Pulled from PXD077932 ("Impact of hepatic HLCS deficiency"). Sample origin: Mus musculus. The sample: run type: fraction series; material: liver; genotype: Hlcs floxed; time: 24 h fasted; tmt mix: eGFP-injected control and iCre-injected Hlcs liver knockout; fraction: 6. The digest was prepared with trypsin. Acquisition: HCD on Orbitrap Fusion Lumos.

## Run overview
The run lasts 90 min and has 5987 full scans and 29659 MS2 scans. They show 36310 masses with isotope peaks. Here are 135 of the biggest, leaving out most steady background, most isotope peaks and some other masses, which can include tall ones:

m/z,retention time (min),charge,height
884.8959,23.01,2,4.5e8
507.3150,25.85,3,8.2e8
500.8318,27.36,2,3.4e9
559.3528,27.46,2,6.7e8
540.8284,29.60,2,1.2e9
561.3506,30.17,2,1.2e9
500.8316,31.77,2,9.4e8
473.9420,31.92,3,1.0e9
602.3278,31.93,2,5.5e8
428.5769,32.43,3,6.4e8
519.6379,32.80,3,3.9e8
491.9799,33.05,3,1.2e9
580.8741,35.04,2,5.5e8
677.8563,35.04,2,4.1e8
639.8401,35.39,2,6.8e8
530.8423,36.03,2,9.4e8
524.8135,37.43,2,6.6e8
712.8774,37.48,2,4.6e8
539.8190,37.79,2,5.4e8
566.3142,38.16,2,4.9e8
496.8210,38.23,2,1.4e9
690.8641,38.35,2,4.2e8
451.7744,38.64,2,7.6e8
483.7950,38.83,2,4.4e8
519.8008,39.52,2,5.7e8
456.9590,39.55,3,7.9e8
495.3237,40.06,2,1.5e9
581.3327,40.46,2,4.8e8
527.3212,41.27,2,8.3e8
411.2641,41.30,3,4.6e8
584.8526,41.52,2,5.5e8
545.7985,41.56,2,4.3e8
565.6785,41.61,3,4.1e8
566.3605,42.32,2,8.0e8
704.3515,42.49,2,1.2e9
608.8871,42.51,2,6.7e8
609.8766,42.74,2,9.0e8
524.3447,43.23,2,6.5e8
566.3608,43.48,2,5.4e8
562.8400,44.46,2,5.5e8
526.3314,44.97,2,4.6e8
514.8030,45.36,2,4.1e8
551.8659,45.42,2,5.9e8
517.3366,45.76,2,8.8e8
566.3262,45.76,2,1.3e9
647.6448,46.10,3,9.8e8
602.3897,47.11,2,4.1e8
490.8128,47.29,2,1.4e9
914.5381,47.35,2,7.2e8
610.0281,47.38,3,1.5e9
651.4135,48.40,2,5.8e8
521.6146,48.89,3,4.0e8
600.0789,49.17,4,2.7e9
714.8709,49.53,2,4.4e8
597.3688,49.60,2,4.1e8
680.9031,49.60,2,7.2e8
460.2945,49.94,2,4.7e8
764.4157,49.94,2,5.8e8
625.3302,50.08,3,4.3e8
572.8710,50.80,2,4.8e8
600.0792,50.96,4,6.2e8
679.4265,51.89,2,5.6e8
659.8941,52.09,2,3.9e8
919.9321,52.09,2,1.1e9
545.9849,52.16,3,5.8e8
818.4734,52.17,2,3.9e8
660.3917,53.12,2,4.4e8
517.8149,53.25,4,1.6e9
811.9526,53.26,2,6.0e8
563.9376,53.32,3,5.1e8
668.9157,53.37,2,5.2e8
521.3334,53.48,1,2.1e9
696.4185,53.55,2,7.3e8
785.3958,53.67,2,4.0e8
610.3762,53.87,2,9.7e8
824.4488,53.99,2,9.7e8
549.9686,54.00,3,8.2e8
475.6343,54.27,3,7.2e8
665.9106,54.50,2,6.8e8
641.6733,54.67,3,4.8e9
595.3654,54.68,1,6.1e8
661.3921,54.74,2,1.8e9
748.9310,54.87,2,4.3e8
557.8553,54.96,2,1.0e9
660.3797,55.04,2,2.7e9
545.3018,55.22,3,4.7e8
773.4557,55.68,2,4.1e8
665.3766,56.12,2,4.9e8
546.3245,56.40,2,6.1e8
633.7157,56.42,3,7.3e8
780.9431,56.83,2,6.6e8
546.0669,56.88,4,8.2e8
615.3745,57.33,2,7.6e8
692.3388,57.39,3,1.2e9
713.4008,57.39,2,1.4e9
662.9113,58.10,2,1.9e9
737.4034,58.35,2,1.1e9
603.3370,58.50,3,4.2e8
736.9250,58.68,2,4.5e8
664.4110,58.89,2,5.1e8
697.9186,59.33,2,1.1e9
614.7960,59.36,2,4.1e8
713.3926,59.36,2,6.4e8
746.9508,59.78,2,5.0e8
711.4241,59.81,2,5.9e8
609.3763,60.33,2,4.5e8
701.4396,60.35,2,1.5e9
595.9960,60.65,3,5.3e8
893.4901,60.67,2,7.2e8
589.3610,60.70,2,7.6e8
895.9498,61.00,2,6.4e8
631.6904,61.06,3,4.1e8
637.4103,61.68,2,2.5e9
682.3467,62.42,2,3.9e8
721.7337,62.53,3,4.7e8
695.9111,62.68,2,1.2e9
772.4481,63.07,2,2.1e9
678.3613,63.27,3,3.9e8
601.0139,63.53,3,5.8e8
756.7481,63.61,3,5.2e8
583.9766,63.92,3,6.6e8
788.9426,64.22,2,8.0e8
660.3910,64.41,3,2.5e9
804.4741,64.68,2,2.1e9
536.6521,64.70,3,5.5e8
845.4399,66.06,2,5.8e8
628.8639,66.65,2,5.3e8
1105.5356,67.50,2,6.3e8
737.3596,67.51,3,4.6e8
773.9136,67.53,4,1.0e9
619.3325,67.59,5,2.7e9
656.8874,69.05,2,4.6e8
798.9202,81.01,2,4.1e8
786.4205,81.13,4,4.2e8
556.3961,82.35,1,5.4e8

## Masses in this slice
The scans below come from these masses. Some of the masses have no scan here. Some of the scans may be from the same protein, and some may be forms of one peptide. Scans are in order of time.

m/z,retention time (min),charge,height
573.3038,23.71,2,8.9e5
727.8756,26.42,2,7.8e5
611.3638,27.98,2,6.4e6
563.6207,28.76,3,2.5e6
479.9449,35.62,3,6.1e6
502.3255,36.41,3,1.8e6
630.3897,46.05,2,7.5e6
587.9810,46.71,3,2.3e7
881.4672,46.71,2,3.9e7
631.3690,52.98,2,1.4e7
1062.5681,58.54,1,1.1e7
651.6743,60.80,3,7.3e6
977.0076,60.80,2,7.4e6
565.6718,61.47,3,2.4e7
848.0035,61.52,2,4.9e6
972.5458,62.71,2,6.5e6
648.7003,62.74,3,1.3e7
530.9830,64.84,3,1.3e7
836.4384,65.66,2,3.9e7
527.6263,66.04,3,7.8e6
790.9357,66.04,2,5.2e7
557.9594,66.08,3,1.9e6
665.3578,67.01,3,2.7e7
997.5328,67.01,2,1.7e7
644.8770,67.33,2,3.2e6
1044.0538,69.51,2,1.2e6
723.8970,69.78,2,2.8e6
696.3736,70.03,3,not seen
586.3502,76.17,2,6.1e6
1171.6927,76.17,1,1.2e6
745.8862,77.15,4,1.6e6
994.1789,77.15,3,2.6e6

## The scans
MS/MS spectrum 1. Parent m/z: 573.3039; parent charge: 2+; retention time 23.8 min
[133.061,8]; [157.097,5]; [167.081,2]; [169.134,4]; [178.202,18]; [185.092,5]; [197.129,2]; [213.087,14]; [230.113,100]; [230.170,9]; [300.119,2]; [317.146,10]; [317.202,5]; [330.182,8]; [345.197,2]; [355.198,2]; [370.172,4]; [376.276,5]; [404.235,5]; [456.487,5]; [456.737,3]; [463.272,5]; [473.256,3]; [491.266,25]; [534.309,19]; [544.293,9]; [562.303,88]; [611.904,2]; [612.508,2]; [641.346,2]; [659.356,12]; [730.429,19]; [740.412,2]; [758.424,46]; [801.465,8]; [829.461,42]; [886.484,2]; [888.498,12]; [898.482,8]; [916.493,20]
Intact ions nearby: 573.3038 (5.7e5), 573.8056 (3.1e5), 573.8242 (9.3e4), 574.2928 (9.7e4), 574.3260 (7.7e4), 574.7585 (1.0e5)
Assignment: (tmt)-SSSAPVASPN
Reliability: near certain
Marked peaks: 230.113 (y_2); 562.303 (b_4); 758.424 (b_6); 829.461 (b_7); 491.266 (b_3); 916.493 (b_8); 730.429 (a_6); 534.309 (a_4); 213.087 (y_2-NH3); 659.356 (b_5); 888.498 (a_8); 317.146 (y_3); 544.293 (b_4-H2O); 230.170 (whole tag); 133.061 (y_1); 898.482 (b_8-H2O); 801.465 (a_7); 317.202 (b_1); 463.272 (a_3); 157.097 (int SP-CO); 404.235 (b_2); 185.092 (int SP); 169.134 (int PV-CO); 370.172 (y_4-H2O); 473.256 (b_3-H2O); 197.129 (int PV); 355.198 (int SAPV); 167.081 (int SP-H2O); 300.119 (y_3-NH3); 740.412 (b_6-H2O); 641.346 (b_5-H2O)

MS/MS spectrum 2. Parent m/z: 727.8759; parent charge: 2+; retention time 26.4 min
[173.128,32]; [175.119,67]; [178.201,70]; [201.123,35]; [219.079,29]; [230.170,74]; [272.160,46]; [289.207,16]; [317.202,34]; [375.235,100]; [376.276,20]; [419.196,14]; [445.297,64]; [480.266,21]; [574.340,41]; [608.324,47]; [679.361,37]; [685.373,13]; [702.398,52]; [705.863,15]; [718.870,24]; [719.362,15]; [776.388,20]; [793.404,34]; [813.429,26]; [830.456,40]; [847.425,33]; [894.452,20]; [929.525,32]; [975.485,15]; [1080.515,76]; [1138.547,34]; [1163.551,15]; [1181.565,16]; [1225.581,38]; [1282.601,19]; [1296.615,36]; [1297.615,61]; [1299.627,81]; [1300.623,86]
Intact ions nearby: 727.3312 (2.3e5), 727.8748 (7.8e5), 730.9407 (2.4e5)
Assignment: (tmt)-SYQANTADTVR
Reliability: near certain
Marked peaks: 375.235 (y_3); 1080.515 (b_8); 230.170 (whole tag); 175.119 (y_1); 608.324 (b_3); 679.361 (b_4); 201.123 (int TV); 793.404 (b_5); 317.202 (b_1); 1138.547 (y_10); 847.425 (y_8); 173.128 (int TV-CO); 718.870 (parent-H2O²⁺); 480.266 (b_2); 776.388 (y_7); 894.452 (b_6); 289.207 (a_1); 1181.565 (b_9); 975.485 (y_9); 719.362 (parent-NH3²⁺); 1163.551 (b_9-H2O)

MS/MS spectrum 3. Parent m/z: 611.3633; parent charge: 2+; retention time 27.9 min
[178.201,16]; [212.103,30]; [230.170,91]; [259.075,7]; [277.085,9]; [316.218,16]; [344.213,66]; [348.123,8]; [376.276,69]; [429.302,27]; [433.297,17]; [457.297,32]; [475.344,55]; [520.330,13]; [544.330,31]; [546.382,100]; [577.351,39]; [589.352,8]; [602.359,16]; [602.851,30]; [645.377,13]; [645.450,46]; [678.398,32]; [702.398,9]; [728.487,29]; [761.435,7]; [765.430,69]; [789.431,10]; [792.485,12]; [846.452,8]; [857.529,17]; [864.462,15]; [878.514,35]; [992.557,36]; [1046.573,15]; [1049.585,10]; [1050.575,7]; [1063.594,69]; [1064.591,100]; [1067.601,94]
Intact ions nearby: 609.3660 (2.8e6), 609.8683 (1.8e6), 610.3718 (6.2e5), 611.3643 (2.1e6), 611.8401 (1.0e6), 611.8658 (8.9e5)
Assignment: (tmt)-NLSTGSGK(tmt)
Reliability: near certain
Marked peaks: 230.170 (whole tag); 376.276 (y_1); 765.430 (y_6); 344.213 (b_1); 577.351 (y_4); 878.514 (y_7); 457.297 (b_2); 678.398 (y_5); 544.330 (b_3); 602.851 (parent-NH3²⁺); 429.302 (a_2); 433.297 (y_2); 602.359 (parent-H2O²⁺); 316.218 (a_1); 520.330 (y_3); 645.377 (b_4); 789.431 (b_6); 702.398 (b_5); 846.452 (b_7); 761.435 (a_6)

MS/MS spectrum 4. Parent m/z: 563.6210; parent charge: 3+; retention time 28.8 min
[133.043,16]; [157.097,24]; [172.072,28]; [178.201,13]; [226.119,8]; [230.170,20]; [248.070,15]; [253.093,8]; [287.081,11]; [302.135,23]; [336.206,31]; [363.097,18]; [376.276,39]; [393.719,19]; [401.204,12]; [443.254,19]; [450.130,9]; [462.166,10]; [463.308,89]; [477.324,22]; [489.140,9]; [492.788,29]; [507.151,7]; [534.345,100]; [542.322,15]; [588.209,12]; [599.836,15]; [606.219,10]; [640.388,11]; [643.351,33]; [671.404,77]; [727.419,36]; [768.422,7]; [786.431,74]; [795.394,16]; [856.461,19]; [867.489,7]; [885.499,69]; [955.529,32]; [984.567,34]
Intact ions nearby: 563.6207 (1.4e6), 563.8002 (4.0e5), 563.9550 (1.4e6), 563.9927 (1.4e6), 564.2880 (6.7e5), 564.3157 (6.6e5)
Assignment: VGSC(cam)SDVVVDHASK(tmt)
Reliability: near certain
Marked peaks: 534.345 (y_3); 463.308 (y_2); 671.404 (y_4); 786.431 (y_5); 885.499 (y_6); 376.276 (y_1); 984.567 (y_7); 643.351 (y_10²⁺); 336.206 (y_4²⁺); 492.788 (y_7²⁺); 157.097 (b_2); 302.135 (int SDV); 230.170 (whole tag); 393.719 (y_5²⁺); 443.254 (y_6²⁺); 363.097 (int C(cam)SD); 795.394 (y_13²⁺); 133.043 (C(cam) immonium); 599.836 (y_9²⁺); 248.070 (int SC(cam)); 542.322 (y_8²⁺); 588.209 (b_6-H2O); 401.204 (int SDVV); 462.166 (int C(cam)SDV); 606.219 (b_6); 450.130 (int SC(cam)SD); 226.119 (b_3-H2O); 253.093 (int DH); 867.489 (y_6-H2O); 768.422 (y_5-H2O)

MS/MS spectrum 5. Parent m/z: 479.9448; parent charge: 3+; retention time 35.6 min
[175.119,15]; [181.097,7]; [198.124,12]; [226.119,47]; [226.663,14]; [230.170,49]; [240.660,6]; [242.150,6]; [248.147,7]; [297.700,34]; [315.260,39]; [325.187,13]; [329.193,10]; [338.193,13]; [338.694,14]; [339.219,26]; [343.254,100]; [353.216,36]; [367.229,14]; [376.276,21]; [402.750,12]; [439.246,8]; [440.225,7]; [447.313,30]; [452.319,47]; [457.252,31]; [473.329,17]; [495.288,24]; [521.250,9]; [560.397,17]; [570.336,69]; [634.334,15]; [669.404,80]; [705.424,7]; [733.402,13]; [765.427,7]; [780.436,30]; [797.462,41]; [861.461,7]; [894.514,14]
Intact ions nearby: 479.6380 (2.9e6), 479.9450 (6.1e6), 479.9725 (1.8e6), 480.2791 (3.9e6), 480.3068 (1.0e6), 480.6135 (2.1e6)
Assignment: (tmt)-LHPQVLQAM(ox)R
Reliability: near certain
Marked peaks: 343.254 (b_1); 669.404 (y_6-CH4SO); 570.336 (y_5-CH4SO); 230.170 (whole tag); 452.319 (a_2); 797.462 (y_7-CH4SO); 315.260 (a_1); 353.216 (b_4²⁺); 457.252 (y_4-CH4SO); 634.334 (y_5); 175.119 (y_1); 894.514 (y_8-CH4SO); 325.187 (int PQV); 733.402 (y_6); 402.750 (b_5²⁺); 329.193 (y_3-CH4SO); 521.250 (y_4); 861.461 (y_7); 705.424 (b_4); 240.660 (b_2²⁺)

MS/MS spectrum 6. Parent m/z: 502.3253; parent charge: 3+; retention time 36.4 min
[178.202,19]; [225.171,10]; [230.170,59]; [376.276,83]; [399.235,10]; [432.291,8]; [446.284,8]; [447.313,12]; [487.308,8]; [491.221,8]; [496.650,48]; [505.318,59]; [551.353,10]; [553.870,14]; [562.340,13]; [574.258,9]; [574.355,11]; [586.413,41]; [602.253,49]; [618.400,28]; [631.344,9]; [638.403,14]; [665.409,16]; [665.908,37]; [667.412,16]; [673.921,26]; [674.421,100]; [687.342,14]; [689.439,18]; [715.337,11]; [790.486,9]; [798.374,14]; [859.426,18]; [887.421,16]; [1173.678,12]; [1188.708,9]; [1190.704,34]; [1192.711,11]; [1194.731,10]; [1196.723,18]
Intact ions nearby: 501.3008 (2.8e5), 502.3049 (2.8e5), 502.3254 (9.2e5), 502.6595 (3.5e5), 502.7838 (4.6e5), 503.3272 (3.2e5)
Assignment: RLEYK(tmt)PIK(tmt)
Reliability: very likely
Marked peaks: 376.276 (y_1); 230.170 (whole tag); 496.650 (parent-NH3³⁺); 586.413 (y_3); 553.870 (y_5²⁺); 399.235 (b_3)

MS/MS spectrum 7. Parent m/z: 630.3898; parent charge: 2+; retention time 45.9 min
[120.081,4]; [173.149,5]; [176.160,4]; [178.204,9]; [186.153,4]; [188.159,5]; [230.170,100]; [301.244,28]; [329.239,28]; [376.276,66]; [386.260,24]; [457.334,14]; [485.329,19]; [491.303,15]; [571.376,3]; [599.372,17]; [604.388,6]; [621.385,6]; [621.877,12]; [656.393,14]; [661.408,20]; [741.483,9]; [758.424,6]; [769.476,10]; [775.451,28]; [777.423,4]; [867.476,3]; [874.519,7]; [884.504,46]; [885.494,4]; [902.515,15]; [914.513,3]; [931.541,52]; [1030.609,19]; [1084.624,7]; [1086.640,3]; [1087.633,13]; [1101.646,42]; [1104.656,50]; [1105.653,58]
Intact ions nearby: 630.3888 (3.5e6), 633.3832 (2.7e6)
Assignment: (tmt)-VGVNGLDK(tmt)
Reliability: near certain
Marked peaks: 230.170 (whole tag); 376.276 (y_1); 931.541 (y_7); 884.504 (b_7); 329.239 (b_1); 301.244 (a_1); 775.451 (y_5); 386.260 (b_2); 661.408 (y_4); 485.329 (b_3); 599.372 (b_4); 491.303 (y_2); 457.334 (a_3); 656.393 (b_5); 621.877 (parent-NH3²⁺); 769.476 (b_6); 741.483 (a_6); 874.519 (y_6); 758.424 (y_5-NH3); 604.388 (y_3); 621.385 (parent-H2O²⁺); 914.513 (y_7-NH3); 571.376 (a_4); 867.476 (b_7-NH3)

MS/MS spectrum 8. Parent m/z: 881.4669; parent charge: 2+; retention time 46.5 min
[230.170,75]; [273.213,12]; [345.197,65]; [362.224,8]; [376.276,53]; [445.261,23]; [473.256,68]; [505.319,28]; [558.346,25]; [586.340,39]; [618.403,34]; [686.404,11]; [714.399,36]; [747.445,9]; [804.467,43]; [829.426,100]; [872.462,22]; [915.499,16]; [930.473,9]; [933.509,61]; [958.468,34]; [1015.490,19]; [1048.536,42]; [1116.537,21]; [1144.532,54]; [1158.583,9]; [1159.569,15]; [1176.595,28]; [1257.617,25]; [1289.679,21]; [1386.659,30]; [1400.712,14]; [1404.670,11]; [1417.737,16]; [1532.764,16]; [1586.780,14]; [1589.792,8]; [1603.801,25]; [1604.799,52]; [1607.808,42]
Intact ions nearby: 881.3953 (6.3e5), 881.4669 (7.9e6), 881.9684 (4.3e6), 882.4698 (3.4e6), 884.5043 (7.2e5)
Assignment: (tmt)-DQLQDEGELEK(tmt)
Reliability: near certain
Marked peaks: 829.426 (b_5); 230.170 (whole tag); 473.256 (b_2); 345.197 (b_1); 933.509 (y_6); 1144.532 (b_8); 376.276 (y_1); 804.467 (y_5); 1048.536 (y_7); 586.340 (b_3); 714.399 (b_4); 958.468 (b_6); 618.403 (y_3); 1386.659 (b_10); 505.319 (y_2); 1176.595 (y_8); 558.346 (a_3); 1257.617 (b_9); 445.261 (a_2); 872.462 (parent-H2O²⁺); 1289.679 (y_9); 1116.537 (a_8); 1015.490 (b_7); 1417.737 (y_10); 915.499 (y_6-H2O); 1159.569 (y_8-NH3); 1400.712 (y_10-NH3); 686.404 (a_4); 930.473 (a_6); 1158.583 (y_8-H2O); 747.445 (y_4)

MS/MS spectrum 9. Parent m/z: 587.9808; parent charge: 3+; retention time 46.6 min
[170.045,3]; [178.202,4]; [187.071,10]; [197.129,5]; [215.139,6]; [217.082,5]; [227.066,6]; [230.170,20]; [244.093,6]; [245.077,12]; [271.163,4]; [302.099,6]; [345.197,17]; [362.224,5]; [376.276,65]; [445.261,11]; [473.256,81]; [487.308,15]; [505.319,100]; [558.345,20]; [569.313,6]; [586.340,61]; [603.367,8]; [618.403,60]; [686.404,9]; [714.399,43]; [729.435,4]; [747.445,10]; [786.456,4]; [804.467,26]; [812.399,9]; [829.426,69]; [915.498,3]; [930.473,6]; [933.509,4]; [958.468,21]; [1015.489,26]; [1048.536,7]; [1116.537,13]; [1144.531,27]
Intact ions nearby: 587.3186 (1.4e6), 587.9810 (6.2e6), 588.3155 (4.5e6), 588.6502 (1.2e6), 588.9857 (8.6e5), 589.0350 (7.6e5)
Same neutral mass as scan 8, at another charge and at about the same time. The peaks in common include that scan's b_8, y_1, y_2, y_3, y_4, y_5, y_6 and y_7.
Assignment: (tmt)-DQLQDEGELEK(tmt)
Reliability: near certain
Marked peaks: 505.319 (y_2); 473.256 (b_2); 829.426 (b_5); 376.276 (y_1); 586.340 (b_3); 618.403 (y_3); 714.399 (b_4); 1144.531 (b_8); 1015.489 (b_7); 804.467 (y_5); 958.468 (b_6); 230.170 (whole tag); 558.345 (a_3); 345.197 (b_1); 487.308 (y_2-H2O); 1116.537 (a_8); 245.077 (int DE); 445.261 (a_2); 187.071 (int EG); 747.445 (y_4); 686.404 (a_4); 812.399 (b_5-NH3); 1048.536 (y_7); 302.099 (int DEG); 930.473 (a_6); 569.313 (b_3-NH3); 227.066 (int DE-H2O); 244.093 (int QD); 217.082 (int DE-CO); 933.509 (y_6); 729.435 (y_4-H2O); 786.456 (y_5-H2O); 915.498 (y_6-H2O)

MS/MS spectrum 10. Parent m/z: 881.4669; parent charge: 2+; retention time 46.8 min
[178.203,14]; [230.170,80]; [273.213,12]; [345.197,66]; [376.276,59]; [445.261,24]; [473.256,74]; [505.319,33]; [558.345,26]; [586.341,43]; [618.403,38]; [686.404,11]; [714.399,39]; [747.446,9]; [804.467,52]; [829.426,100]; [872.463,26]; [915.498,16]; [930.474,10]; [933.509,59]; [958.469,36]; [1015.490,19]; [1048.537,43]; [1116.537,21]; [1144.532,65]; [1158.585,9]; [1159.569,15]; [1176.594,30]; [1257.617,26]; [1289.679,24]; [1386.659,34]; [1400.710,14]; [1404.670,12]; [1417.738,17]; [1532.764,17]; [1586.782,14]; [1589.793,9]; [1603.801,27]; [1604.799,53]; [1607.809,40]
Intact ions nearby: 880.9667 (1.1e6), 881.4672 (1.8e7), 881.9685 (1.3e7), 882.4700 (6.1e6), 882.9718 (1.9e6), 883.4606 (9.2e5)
The same precursor as scan 8 and at about the same time. The peaks in common include scan 8's y_3, y_4, y_5, y_6, y_7, y_8, y_9 and y_10.
Assignment: (tmt)-DQLQDEGELEK(tmt)
Reliability: near certain
Marked peaks: 829.426 (b_5); 230.170 (whole tag); 473.256 (b_2); 345.197 (b_1); 1144.532 (b_8); 376.276 (y_1); 933.509 (y_6); 804.467 (y_5); 586.341 (b_3); 1048.537 (y_7); 714.399 (b_4); 618.403 (y_3); 958.469 (b_6); 1386.659 (b_10); 505.319 (y_2); 1176.594 (y_8); 558.345 (a_3); 872.463 (parent-H2O²⁺); 1257.617 (b_9); 445.261 (a_2); 1289.679 (y_9); 1116.537 (a_8); 1015.490 (b_7); 1417.738 (y_10); 915.498 (y_6-H2O); 1159.569 (y_8-NH3); 1400.710 (y_10-NH3); 686.404 (a_4); 930.474 (a_6); 1158.585 (y_8-H2O); 747.446 (y_4)

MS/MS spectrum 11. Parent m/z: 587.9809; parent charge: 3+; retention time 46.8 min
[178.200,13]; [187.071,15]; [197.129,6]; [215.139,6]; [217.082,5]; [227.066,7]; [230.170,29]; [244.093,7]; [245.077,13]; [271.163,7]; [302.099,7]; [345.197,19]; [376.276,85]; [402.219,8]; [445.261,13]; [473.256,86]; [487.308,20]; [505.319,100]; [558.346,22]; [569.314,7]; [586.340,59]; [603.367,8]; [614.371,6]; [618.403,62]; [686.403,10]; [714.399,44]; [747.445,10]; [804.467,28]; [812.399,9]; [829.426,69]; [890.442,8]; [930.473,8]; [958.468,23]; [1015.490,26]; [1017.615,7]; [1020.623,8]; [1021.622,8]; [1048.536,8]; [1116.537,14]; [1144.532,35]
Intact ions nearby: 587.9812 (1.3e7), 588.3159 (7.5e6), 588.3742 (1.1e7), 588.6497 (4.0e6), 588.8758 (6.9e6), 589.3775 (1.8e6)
The same precursor as scan 9 and at about the same time. Shared peaks include scan 9's b_7, b_8, y_1, y_2, y_3, y_4, y_5 and y_7.
Assignment: (tmt)-DQLQDEGELEK(tmt)
Reliability: near certain
Marked peaks: 505.319 (y_2); 473.256 (b_2); 376.276 (y_1); 829.426 (b_5); 618.403 (y_3); 586.340 (b_3); 714.399 (b_4); 1144.532 (b_8); 230.170 (whole tag); 804.467 (y_5); 1015.490 (b_7); 958.468 (b_6); 558.346 (a_3); 487.308 (y_2-H2O); 345.197 (b_1); 187.071 (int EG); 1116.537 (a_8); 245.077 (int DE); 445.261 (a_2); 686.403 (a_4); 747.445 (y_4); 812.399 (b_5-NH3); 1048.536 (y_7); 930.473 (a_6); 244.093 (int QD); 227.066 (int DE-H2O); 302.099 (int DEG); 569.314 (b_3-NH3); 217.082 (int DE-CO)

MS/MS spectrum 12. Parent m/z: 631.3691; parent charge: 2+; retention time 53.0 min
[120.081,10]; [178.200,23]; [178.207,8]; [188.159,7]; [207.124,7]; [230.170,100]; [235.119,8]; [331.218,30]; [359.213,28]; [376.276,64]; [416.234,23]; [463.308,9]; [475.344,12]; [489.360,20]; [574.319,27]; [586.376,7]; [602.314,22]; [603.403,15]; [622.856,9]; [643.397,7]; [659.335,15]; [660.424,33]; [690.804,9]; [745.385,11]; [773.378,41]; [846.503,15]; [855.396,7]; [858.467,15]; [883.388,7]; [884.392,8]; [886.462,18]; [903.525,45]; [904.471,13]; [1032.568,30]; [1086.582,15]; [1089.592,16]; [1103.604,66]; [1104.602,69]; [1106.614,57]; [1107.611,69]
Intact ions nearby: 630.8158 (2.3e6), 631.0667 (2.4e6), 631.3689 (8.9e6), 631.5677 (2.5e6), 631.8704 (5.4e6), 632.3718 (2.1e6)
Assignment: (tmt)-EGWGNLK(tmt)
Reliability: near certain
Marked peaks: 230.170 (whole tag); 376.276 (y_1); 903.525 (y_6); 773.378 (b_5); 660.424 (y_4); 331.218 (a_1); 359.213 (b_1); 574.319 (a_3); 416.234 (b_2); 602.314 (b_3); 489.360 (y_2); 886.462 (b_6); 603.403 (y_3); 846.503 (y_5); 858.467 (a_6); 659.335 (b_4); 745.385 (a_5); 622.856 (parent-NH3²⁺); 643.397 (y_4-NH3); 586.376 (y_3-NH3)

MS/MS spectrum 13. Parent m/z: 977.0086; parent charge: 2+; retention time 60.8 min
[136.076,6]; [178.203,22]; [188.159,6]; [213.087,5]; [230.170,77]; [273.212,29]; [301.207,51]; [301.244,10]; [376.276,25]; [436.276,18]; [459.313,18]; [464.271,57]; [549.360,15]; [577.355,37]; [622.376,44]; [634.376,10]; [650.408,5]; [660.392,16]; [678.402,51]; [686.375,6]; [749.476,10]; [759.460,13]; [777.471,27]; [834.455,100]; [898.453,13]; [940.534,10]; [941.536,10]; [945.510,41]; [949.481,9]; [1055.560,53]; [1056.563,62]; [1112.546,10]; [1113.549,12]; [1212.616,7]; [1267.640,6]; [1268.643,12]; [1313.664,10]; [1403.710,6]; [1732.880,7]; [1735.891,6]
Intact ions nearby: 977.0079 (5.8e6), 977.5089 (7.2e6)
Assignment: (tmt)-AYLTVYDPDYM(ox)K(tmt)
Reliability: near certain
Marked peaks: 834.455 (y_5-CH4SO); 230.170 (whole tag); 1056.563 (b_7 13C); 464.271 (b_2); 1055.560 (b_7); 301.207 (b_1); 678.402 (b_4); 622.376 (y_3-CH4SO); 577.355 (b_3); 273.212 (a_1); 777.471 (b_5); 376.276 (y_1); 436.276 (a_2); 459.313 (y_2-CH4SO); 660.392 (b_4-H2O); 549.360 (a_3); 759.460 (b_5-H2O); 898.453 (y_5); 1113.549 (y_7-CH4SO 13C); 941.536 (b_6 13C); 940.534 (b_6); 1112.546 (y_7-CH4SO); 749.476 (a_5); 949.481 (y_6-CH4SO); 686.375 (y_3); 1267.640 (b_9); 136.076 (Y immonium); 650.408 (a_4); 213.087 (int DP)

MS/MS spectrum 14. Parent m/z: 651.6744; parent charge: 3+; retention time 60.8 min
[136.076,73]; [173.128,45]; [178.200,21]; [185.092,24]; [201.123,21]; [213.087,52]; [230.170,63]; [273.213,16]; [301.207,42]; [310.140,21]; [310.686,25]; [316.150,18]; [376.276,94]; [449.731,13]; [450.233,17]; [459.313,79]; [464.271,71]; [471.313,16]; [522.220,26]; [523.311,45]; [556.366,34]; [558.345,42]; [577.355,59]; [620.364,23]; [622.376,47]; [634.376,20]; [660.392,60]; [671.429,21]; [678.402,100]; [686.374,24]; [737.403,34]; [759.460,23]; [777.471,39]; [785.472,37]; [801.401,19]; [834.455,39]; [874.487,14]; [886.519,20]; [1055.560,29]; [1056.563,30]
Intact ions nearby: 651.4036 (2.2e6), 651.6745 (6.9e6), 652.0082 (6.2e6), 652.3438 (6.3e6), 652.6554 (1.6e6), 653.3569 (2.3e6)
The same neutral mass as scan 13, at another charge and at about the same time. Shared peaks include that scan's b_1, b_2, b_3, b_4, b_5, b_7, y_1 and y_3.
Assignment: (tmt)-AYLTVYDPDYM(ox)K(tmt)
Reliability: near certain
Marked peaks: 678.402 (b_4); 376.276 (y_1); 459.313 (y_2-CH4SO); 136.076 (Y immonium); 464.271 (b_2); 230.170 (whole tag); 660.392 (b_4-H2O); 577.355 (b_3); 213.087 (int DP); 622.376 (y_3-CH4SO); 173.128 (int TV-CO); 523.311 (y_2); 301.207 (b_1); 834.455 (y_5-CH4SO); 777.471 (b_5); 737.403 (y_4-CH4SO); 1056.563 (b_7 13C); 1055.560 (b_7); 185.092 (int DP-CO); 686.374 (y_3); 759.460 (b_5-H2O); 201.123 (int TV); 801.401 (y_4); 273.213 (a_1); 449.731 (y_5²⁺)
Likely interfering peptide: (tmt)-AVASLNTPFM(ox)PPDPDVSPM(ox)K(tmt), 4+, precursor 651.84. Ions: 471.313 (b_3); 558.345 (b_4); 620.364 (y_3); 671.429 (b_5); 785.472 (b_6); 886.519 (b_7)

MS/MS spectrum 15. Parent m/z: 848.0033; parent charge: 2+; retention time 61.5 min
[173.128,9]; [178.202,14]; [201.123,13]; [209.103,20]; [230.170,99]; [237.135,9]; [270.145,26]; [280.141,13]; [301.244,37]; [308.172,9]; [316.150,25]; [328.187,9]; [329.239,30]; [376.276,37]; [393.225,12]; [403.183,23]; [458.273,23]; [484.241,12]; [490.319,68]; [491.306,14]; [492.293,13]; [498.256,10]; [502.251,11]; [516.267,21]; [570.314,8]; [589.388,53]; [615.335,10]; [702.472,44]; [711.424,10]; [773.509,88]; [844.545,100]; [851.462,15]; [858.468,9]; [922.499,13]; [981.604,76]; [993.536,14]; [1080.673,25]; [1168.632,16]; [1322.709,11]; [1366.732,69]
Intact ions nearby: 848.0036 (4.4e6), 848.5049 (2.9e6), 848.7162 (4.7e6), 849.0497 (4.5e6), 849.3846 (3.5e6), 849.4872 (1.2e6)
Assignment: LSSLDVVHAALVNK(tmt)
Reliability: near certain
Marked peaks: 844.545 (y_6); 230.170 (whole tag); 773.509 (y_5); 981.604 (y_7); 490.319 (y_2); 589.388 (y_3); 702.472 (y_4); 376.276 (y_1); 270.145 (b_3-H2O); 316.150 (int SLD); 1080.673 (y_8); 403.183 (int SSLD); 516.267 (b_5); 209.103 (int HA); 851.462 (b_8); 993.536 (b_10); 491.306 (y_7²⁺); 201.123 (b_2); 922.499 (b_9); 280.141 (int HAA); 393.225 (int HAAL); 615.335 (b_6); 498.256 (b_5-H2O); 173.128 (a_2); 237.135 (int VH); 328.187 (int LDV); 308.172 (int VHA)

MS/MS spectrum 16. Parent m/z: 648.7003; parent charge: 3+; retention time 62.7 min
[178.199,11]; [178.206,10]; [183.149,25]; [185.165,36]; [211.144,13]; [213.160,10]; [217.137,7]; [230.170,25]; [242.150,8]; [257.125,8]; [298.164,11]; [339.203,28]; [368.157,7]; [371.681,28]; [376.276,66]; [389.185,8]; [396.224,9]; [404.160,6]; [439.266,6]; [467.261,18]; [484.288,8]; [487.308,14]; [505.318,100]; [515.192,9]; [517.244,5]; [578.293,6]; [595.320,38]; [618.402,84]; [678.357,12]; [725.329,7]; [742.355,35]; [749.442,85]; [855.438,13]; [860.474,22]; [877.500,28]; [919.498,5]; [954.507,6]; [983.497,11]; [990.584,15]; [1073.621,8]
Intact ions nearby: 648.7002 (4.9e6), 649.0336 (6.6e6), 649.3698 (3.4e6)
Assignment: IVPLQGAQM(ox)LQMLEK(tmt)
Reliability: very likely
Marked peaks: 505.318 (y_2); 749.442 (y_4); 618.402 (y_3); 376.276 (y_1); 595.320 (int PLQGAQ); 185.165 (a_2); 877.500 (y_5); 339.203 (int PLQ); 183.149 (int PL-CO); 230.170 (whole tag); 860.474 (y_5-NH3); 467.261 (int PLQGA); 990.584 (y_6); 487.308 (y_2-H2O); 211.144 (int PL); 213.160 (b_2); 396.224 (int PLQG); 389.185 (int QM(ox)L); 257.125 (int QGA); 1073.621 (y_7-CH4SO); 242.150 (int LQ); 404.160 (int GAQM(ox)); 954.507 (b_9); 517.244 (int QM(ox)LQ)

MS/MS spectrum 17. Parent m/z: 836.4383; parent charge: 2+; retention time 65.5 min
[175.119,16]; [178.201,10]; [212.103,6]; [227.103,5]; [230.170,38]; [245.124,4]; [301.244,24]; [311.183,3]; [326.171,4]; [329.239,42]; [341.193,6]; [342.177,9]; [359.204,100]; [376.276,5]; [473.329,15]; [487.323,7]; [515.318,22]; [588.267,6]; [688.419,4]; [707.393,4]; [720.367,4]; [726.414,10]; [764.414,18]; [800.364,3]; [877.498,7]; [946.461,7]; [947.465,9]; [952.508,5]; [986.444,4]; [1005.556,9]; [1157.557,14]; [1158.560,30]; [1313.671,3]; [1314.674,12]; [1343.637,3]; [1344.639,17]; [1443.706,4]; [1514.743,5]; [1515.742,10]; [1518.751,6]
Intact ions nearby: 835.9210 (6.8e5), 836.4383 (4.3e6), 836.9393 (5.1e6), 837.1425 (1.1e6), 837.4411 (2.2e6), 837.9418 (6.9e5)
Assignment: (tmt)-VWPNPEVFDPSR
Reliability: near certain
Marked peaks: 359.204 (y_3); 329.239 (b_1); 230.170 (whole tag); 301.244 (a_1); 515.318 (b_2); 175.119 (y_1); 1157.557 (y_10); 726.414 (b_4); 342.177 (y_3-NH3); 487.323 (a_2); 946.461 (y_8); 341.193 (y_3-H2O); 212.103 (int PN); 588.267 (int PEVFD); 952.508 (b_6); 227.103 (int PE); 720.367 (y_6); 326.171 (int PEV); 245.124 (y_2-NH3); 1313.671 (b_9); 1343.637 (y_11)

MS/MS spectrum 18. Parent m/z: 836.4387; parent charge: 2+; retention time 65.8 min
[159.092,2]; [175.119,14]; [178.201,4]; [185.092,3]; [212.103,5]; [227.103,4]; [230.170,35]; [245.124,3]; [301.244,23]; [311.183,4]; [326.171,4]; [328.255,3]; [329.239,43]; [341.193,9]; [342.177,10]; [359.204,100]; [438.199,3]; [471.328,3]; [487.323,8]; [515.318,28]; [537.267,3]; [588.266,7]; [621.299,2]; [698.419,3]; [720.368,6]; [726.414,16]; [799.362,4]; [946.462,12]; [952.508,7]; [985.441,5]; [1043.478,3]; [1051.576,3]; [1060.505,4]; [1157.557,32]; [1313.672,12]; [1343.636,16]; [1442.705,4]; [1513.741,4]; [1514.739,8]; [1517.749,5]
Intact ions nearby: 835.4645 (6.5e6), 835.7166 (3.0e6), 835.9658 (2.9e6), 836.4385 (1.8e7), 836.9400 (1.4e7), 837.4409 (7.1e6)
The same precursor as scan 17 and at about the same time. Recurring here: scan 17's b_6, b_9, y_1, y_3, y_6, y_8, y_10 and y_11.
Assignment: (tmt)-VWPNPEVFDPSR
Reliability: near certain
Marked peaks: 359.204 (y_3); 329.239 (b_1); 230.170 (whole tag); 1157.557 (y_10); 515.318 (b_2); 301.244 (a_1); 726.414 (b_4); 1343.636 (y_11); 175.119 (y_1); 946.462 (y_8); 1313.672 (b_9); 342.177 (y_3-NH3); 341.193 (y_3-H2O); 487.323 (a_2); 952.508 (b_6); 588.266 (int PEVFD); 720.368 (y_6); 212.103 (int PN); 1060.505 (y_9); 326.171 (int PEV); 227.103 (int PE); 1043.478 (y_9-NH3); 698.419 (a_4); 245.124 (y_2-NH3); 1051.576 (b_7); 438.199 (int PNPE); 537.267 (int PNPEV); 185.092 (int PS); 159.092 (W immonium); 621.299 (y_5)

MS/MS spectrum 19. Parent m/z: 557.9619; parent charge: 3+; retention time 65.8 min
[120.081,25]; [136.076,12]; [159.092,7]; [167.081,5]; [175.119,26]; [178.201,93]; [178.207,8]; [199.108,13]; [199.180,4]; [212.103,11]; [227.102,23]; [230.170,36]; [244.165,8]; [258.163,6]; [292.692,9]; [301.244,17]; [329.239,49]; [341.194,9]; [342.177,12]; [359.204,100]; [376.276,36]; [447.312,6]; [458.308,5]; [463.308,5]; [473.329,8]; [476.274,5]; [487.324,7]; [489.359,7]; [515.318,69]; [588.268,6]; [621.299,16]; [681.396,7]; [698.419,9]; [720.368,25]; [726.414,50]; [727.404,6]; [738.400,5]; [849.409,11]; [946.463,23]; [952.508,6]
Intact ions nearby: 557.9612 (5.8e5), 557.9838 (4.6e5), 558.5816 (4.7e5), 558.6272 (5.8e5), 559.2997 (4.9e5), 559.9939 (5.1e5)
Same neutral mass as scan 18, in a different charge state and at about the same time. Recurring here: scan 18's b_2, b_4, b_6, y_1, y_3, y_5, y_6 and y_8.
Assignment: (tmt)-VWPNPEVFDPSR
Reliability: near certain
Marked peaks: 359.204 (y_3); 515.318 (b_2); 726.414 (b_4); 329.239 (b_1); 230.170 (whole tag); 175.119 (y_1); 720.368 (y_6); 120.081 (F immonium); 946.463 (y_8); 227.102 (int PE); 301.244 (a_1); 621.299 (y_5); 199.108 (int PE-CO); 342.177 (y_3-NH3); 212.103 (int PN); 849.409 (y_7); 341.194 (y_3-H2O); 698.419 (a_4); 487.324 (a_2); 159.092 (W immonium); 952.508 (b_6); 588.268 (int PEVFD)

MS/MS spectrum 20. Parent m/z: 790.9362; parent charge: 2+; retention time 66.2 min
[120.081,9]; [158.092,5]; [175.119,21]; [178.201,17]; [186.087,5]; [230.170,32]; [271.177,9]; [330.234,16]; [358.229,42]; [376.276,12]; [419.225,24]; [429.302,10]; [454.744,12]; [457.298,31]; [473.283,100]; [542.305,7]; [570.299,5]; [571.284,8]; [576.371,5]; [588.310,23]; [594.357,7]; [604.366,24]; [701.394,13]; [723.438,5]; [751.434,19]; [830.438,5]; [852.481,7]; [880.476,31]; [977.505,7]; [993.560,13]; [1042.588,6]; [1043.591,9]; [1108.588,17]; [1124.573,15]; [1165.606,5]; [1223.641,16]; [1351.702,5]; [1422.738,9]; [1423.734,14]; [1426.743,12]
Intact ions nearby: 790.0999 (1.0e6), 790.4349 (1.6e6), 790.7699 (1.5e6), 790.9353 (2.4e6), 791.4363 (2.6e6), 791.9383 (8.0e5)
Assignment: (tmt)-QVFFELN(deam)GQLR
Reliability: near certain
Marked peaks: 473.283 (y_4); 358.229 (b_1); 230.170 (whole tag); 880.476 (b_5); 457.298 (b_2); 604.366 (b_3); 588.310 (y_5); 175.119 (y_1); 751.434 (b_4); 1108.588 (b_7); 330.234 (a_1); 1223.641 (y_10); 1124.573 (y_9); 993.560 (b_6); 701.394 (y_6); 429.302 (a_2); 120.081 (F immonium); 271.177 (y_2-NH3); 571.284 (y_5-NH3); 977.505 (y_8); 852.481 (a_5); 576.371 (a_3); 723.438 (a_4); 158.092 (y_1-NH3); 830.438 (y_7); 1165.606 (b_8); 186.087 (int GQ)

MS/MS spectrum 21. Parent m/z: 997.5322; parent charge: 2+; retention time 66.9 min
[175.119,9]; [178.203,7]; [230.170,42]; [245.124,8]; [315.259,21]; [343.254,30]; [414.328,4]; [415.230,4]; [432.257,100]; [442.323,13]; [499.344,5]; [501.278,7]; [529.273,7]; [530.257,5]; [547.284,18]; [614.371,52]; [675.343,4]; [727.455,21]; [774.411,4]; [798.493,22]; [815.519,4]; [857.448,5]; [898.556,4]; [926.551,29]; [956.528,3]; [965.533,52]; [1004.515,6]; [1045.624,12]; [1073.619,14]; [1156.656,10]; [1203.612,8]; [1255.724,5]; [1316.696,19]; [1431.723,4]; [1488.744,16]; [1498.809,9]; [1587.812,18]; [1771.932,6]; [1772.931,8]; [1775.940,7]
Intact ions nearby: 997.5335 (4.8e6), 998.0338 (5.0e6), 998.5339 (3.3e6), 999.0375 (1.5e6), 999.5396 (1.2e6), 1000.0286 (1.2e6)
Assignment: (tmt)-IVGDLAQFM(ox)VQN(deam)GLSR
Reliability: near certain
Marked peaks: 432.257 (y_4); 965.533 (parent-CH4SO²⁺); 614.371 (b_4); 230.170 (whole tag); 343.254 (b_1); 926.551 (b_7); 798.493 (b_6); 727.455 (b_5); 315.259 (a_1); 1316.696 (y_12-CH4SO); 547.284 (y_5); 1587.812 (y_15-CH4SO); 1488.744 (y_14-CH4SO); 1073.619 (b_8); 442.323 (b_2); 1045.624 (a_8); 1156.656 (b_9-CH4SO); 1498.809 (b_12-CH4SO); 175.119 (y_1); 1203.612 (y_11-CH4SO); 245.124 (y_2-NH3); 529.273 (y_5-H2O); 1004.515 (y_9-CH4SO); 530.257 (y_5-NH3); 499.344 (b_3); 857.448 (y_8-CH4SO); 1255.724 (b_10-CH4SO); 898.556 (a_7); 774.411 (y_7); 415.230 (y_4-NH3); 414.328 (a_2); 1431.723 (y_13-CH4SO); 675.343 (y_6)

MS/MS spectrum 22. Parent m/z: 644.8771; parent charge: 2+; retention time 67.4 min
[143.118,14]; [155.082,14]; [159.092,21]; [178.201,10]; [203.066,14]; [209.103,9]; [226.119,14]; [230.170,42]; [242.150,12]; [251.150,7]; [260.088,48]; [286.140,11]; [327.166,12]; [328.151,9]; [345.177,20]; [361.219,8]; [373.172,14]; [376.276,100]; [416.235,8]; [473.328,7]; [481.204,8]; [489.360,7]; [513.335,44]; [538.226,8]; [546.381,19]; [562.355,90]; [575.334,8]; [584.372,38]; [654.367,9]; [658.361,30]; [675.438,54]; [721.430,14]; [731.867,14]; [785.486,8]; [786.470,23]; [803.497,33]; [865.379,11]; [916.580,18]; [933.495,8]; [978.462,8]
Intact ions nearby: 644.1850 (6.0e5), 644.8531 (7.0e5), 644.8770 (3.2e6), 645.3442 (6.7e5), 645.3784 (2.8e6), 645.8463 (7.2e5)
Assignment: SDGLLQLWK(tmt)
Reliability: near certain
Marked peaks: 376.276 (y_1); 562.355 (y_2); 675.438 (y_3); 260.088 (b_3); 230.170 (whole tag); 803.497 (y_4); 786.470 (y_4-NH3); 159.092 (W immonium); 345.177 (a_4); 916.580 (y_5); 373.172 (b_4); 203.066 (b_2); 242.150 (int LQ); 286.140 (int DGL); 785.486 (y_4-H2O)

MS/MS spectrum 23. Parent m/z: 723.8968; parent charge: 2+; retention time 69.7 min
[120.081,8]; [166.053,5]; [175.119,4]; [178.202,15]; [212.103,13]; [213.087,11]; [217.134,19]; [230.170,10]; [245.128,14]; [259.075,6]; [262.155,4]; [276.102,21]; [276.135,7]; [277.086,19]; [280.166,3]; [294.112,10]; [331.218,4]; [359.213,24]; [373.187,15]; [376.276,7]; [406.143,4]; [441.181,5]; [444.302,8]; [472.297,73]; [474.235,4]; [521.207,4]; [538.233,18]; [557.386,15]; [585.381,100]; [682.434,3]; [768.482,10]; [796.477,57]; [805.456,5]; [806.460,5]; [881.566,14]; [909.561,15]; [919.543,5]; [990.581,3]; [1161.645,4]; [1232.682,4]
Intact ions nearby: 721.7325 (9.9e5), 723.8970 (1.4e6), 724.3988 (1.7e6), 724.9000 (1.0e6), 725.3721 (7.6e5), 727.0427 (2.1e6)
Assignment: (tmt)-ELIPNIPFQM(ox)
Reliability: near certain
Marked peaks: 585.381 (b_3); 472.297 (b_2); 796.477 (b_5); 359.213 (b_1); 276.102 (y_2-H2O); 217.134 (int PF-CO); 277.086 (y_2-NH3); 538.233 (y_4); 373.187 (int PFQ); 909.561 (b_6); 557.386 (a_3); 245.128 (int PF); 881.566 (a_6); 212.103 (int PN); 294.112 (y_2); 230.170 (whole tag); 768.482 (a_5); 444.302 (a_2); 120.081 (F immonium); 276.135 (int FQ); 166.053 (y_1); 441.181 (y_3); 474.235 (y_4-CH4SO); 521.207 (y_4-NH3); 331.218 (a_1); 682.434 (b_4)

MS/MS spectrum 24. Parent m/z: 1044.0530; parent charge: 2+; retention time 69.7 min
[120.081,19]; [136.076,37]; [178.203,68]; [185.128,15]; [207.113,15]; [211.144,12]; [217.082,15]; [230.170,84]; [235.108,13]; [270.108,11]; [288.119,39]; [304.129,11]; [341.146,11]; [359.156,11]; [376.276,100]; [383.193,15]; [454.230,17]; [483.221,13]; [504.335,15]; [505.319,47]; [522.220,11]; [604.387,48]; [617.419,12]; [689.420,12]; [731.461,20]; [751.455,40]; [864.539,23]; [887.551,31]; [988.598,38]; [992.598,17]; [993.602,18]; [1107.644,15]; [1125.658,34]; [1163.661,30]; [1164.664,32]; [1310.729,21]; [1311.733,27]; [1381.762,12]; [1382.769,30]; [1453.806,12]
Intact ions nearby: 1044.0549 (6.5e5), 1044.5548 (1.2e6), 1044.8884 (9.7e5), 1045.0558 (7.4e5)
Assignment: AYSEALAAFGNGALFVEK(tmt)
Reliability: near certain
Marked peaks: 376.276 (y_1); 230.170 (whole tag); 604.387 (y_3); 505.319 (y_2); 751.455 (y_4); 288.119 (int SEA); 136.076 (Y immonium); 1164.664 (y_9 13C); 1163.661 (y_9); 1311.733 (y_10 13C); 864.539 (y_5); 1310.729 (y_10); 120.081 (F immonium); 993.602 (y_7 13C); 992.598 (y_7); 217.082 (int SE); 185.128 (int AL); 207.113 (a_2); 235.108 (b_2); 1381.762 (y_11); 522.220 (b_5); 270.108 (int SEA-H2O); 304.129 (b_3-H2O)

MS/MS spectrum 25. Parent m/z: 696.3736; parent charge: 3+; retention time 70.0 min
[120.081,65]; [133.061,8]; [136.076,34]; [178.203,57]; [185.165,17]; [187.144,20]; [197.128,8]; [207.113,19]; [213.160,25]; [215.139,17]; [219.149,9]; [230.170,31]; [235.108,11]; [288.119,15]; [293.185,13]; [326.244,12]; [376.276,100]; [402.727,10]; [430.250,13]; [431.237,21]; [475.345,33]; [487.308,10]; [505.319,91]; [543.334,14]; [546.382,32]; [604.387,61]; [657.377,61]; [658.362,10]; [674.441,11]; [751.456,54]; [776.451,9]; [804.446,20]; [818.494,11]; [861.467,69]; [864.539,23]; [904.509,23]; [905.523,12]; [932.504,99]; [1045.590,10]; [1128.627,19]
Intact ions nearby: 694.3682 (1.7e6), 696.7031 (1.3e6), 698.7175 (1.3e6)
Same neutral mass as scan 24, in a different charge state and at about the same time. The peaks in common include that scan's b_2, y_1, y_2, y_3, y_4 and y_5.
Assignment: AYSEALAAFGNGALFVEK(tmt)
Reliability: very likely
Marked peaks: 376.276 (y_1); 505.319 (y_2); 120.081 (F immonium); 604.387 (y_3); 751.456 (y_4); 136.076 (Y immonium); 230.170 (whole tag); 864.539 (y_5); 207.113 (a_2); 288.119 (int SEA); 235.108 (b_2); 487.308 (y_2-H2O)

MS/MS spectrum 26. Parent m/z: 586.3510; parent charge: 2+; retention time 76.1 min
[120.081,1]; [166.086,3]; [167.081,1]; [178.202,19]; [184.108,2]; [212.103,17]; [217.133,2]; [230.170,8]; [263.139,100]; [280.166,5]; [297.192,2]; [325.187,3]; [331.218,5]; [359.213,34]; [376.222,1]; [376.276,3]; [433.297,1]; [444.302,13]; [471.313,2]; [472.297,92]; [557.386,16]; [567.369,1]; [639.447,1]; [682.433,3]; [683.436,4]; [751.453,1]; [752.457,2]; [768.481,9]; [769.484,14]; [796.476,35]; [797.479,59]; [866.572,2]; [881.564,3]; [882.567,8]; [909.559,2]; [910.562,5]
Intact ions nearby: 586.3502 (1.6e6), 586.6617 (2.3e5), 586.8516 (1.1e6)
Against scan 23, this peptide measures about 275.09 Da lighter. Shared peaks include that scan's b_1, b_2, b_4, b_5 and b_6. Moved by the same mass: scan 23's y_3 to 166.086 (y_1 here), y_4 to 263.139 (y_2 here).
Assignment: (tmt)-ELIPNIPF
Reliability: near certain
Marked peaks: 263.139 (y_2); 472.297 (b_2); 796.476 (b_5); 359.213 (b_1); 212.103 (int PN); 557.386 (a_3); 444.302 (a_2); 768.481 (a_5); 230.170 (whole tag); 331.218 (a_1); 682.433 (b_4); 881.564 (a_6); 325.187 (int IPN); 166.086 (y_1); 184.108 (int PN-CO); 909.559 (b_6); 567.369 (b_3-H2O); 120.081 (F immonium); 376.222 (y_3)

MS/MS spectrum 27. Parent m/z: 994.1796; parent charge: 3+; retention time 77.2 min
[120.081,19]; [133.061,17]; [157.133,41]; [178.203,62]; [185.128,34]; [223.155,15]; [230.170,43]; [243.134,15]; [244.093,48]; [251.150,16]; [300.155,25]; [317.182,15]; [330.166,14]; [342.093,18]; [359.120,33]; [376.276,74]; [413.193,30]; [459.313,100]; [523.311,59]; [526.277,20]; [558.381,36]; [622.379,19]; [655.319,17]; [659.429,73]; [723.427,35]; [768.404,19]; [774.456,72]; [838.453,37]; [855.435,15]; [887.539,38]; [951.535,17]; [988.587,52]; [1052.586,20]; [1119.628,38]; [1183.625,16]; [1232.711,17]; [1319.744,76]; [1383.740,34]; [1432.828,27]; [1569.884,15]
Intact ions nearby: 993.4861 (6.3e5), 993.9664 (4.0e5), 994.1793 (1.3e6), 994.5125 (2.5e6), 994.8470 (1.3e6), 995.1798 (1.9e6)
Assignment: LADQDSSIEIFQHISLMTLDTVM(ox)K(tmt)
Reliability: very likely
Marked peaks: 459.313 (y_2-CH4SO); 1319.744 (y_10-CH4SO); 376.276 (y_1); 659.429 (y_4-CH4SO); 774.456 (y_5-CH4SO); 523.311 (y_2); 988.587 (y_7-CH4SO); 230.170 (whole tag); 157.133 (a_2); 887.539 (y_6-CH4SO); 1119.628 (y_8-CH4SO); 838.453 (y_5); 558.381 (y_3-CH4SO); 723.427 (y_4); 1383.740 (y_10); 185.128 (b_2); 359.120 (int DQD); 413.193 (int FQH); 1432.828 (y_11-CH4SO); 300.155 (b_3); 1052.586 (y_7); 526.277 (int IFQH); 120.081 (F immonium); 622.379 (y_3); 951.535 (y_6); 1232.711 (y_9-CH4SO); 1183.625 (y_8); 1569.884 (y_12-CH4SO); 330.166 (int SIE)

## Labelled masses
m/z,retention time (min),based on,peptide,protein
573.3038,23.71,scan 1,(tmt)-SSSAPVASPN,Pc
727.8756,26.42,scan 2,(tmt)-SYQANTADTVR,B4galnt1
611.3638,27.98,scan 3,(tmt)-NLSTGSGK(tmt),Glyat
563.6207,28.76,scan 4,VGSC(cam)SDVVVDHASK(tmt),B4galnt1
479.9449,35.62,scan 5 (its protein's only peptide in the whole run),(tmt)-LHPQVLQAM(ox)R,Ndufaf3 (rests on one peptide)
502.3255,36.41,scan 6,RLEYK(tmt)PIK(tmt),Pc
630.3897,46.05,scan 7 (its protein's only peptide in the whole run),(tmt)-VGVNGLDK(tmt),Ostf1 (rests on one peptide)
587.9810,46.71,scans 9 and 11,(tmt)-DQLQDEGELEK(tmt),Cyp4a10
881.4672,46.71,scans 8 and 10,(tmt)-DQLQDEGELEK(tmt),Cyp4a10
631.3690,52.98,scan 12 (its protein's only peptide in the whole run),(tmt)-EGWGNLK(tmt),Acsm3 (rests on one peptide)
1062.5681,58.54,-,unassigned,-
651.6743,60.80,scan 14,(tmt)-AYLTVYDPDYM(ox)K(tmt),Cyp4a10
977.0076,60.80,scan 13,(tmt)-AYLTVYDPDYM(ox)K(tmt),Cyp4a10
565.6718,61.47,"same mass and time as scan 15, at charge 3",LSSLDVVHAALVNK(tmt),Glyat
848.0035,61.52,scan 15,LSSLDVVHAALVNK(tmt),Glyat
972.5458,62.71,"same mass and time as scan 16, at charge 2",IVPLQGAQM(ox)LQMLEK(tmt),Glyat
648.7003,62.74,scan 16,IVPLQGAQM(ox)LQMLEK(tmt),Glyat
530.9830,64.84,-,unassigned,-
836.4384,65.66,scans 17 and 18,(tmt)-VWPNPEVFDPSR,Cyp4a10 (or a close relative)
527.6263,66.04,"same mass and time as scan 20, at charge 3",(tmt)-QVFFELN(deam)GQLR,Pc
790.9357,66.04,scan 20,(tmt)-QVFFELN(deam)GQLR,Pc
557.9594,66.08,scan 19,(tmt)-VWPNPEVFDPSR,Cyp4a10 (or a close relative)
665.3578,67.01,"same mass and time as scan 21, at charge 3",(tmt)-IVGDLAQFM(ox)VQN(deam)GLSR,Pc
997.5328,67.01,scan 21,(tmt)-IVGDLAQFM(ox)VQN(deam)GLSR,Pc
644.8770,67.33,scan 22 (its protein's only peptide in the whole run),SDGLLQLWK(tmt),Phlda1 (rests on one peptide)
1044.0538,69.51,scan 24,AYSEALAAFGNGALFVEK(tmt),Pc
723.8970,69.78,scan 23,(tmt)-ELIPNIPFQM(ox),Pc
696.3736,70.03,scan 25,AYSEALAAFGNGALFVEK(tmt),Pc
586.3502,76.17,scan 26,(tmt)-ELIPNIPF,Pc
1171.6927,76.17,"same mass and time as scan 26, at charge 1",(tmt)-ELIPNIPF,Pc
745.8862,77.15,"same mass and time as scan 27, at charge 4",LADQDSSIEIFQHISLMTLDTVM(ox)K(tmt),Cyp4a10
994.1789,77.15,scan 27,LADQDSSIEIFQHISLMTLDTVM(ox)K(tmt),Cyp4a10

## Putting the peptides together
- Scans 1, 6, 20, 21, 23, 24, 25 and 26: 7 peptides of Pyruvate carboxylase, mitochondrial (Pc, Q05920). These scans cover residues 19-28, 31-38, 220-237, 632-641, 913-928 and 1075-1085 of its 1178 residues.
- Scans 2 and 4: 2 peptides of Beta-1,4 N-acetylgalactosaminyltransferase 1 (B4galnt1, Q09200). These scans cover residues 229-239 and 473-486 of its 533 residues.
- Scans 3, 15 and 16: 3 peptides of Glycine N-acyltransferase (Glyat, Q91XE0). These scans cover residues 2-16, 152-159 and 170-183 of its 296 residues.
- Scans 8, 9, 10, 11, 13, 14, 17, 18, 19 and 27: 4 peptides of Cytochrome P450 4A10 (Cyp4a10, O88833). These scans cover residues 94-105, 175-198, 271-281 and 423-434 of its 509 residues. 1 of the peptides could also come from a close relative.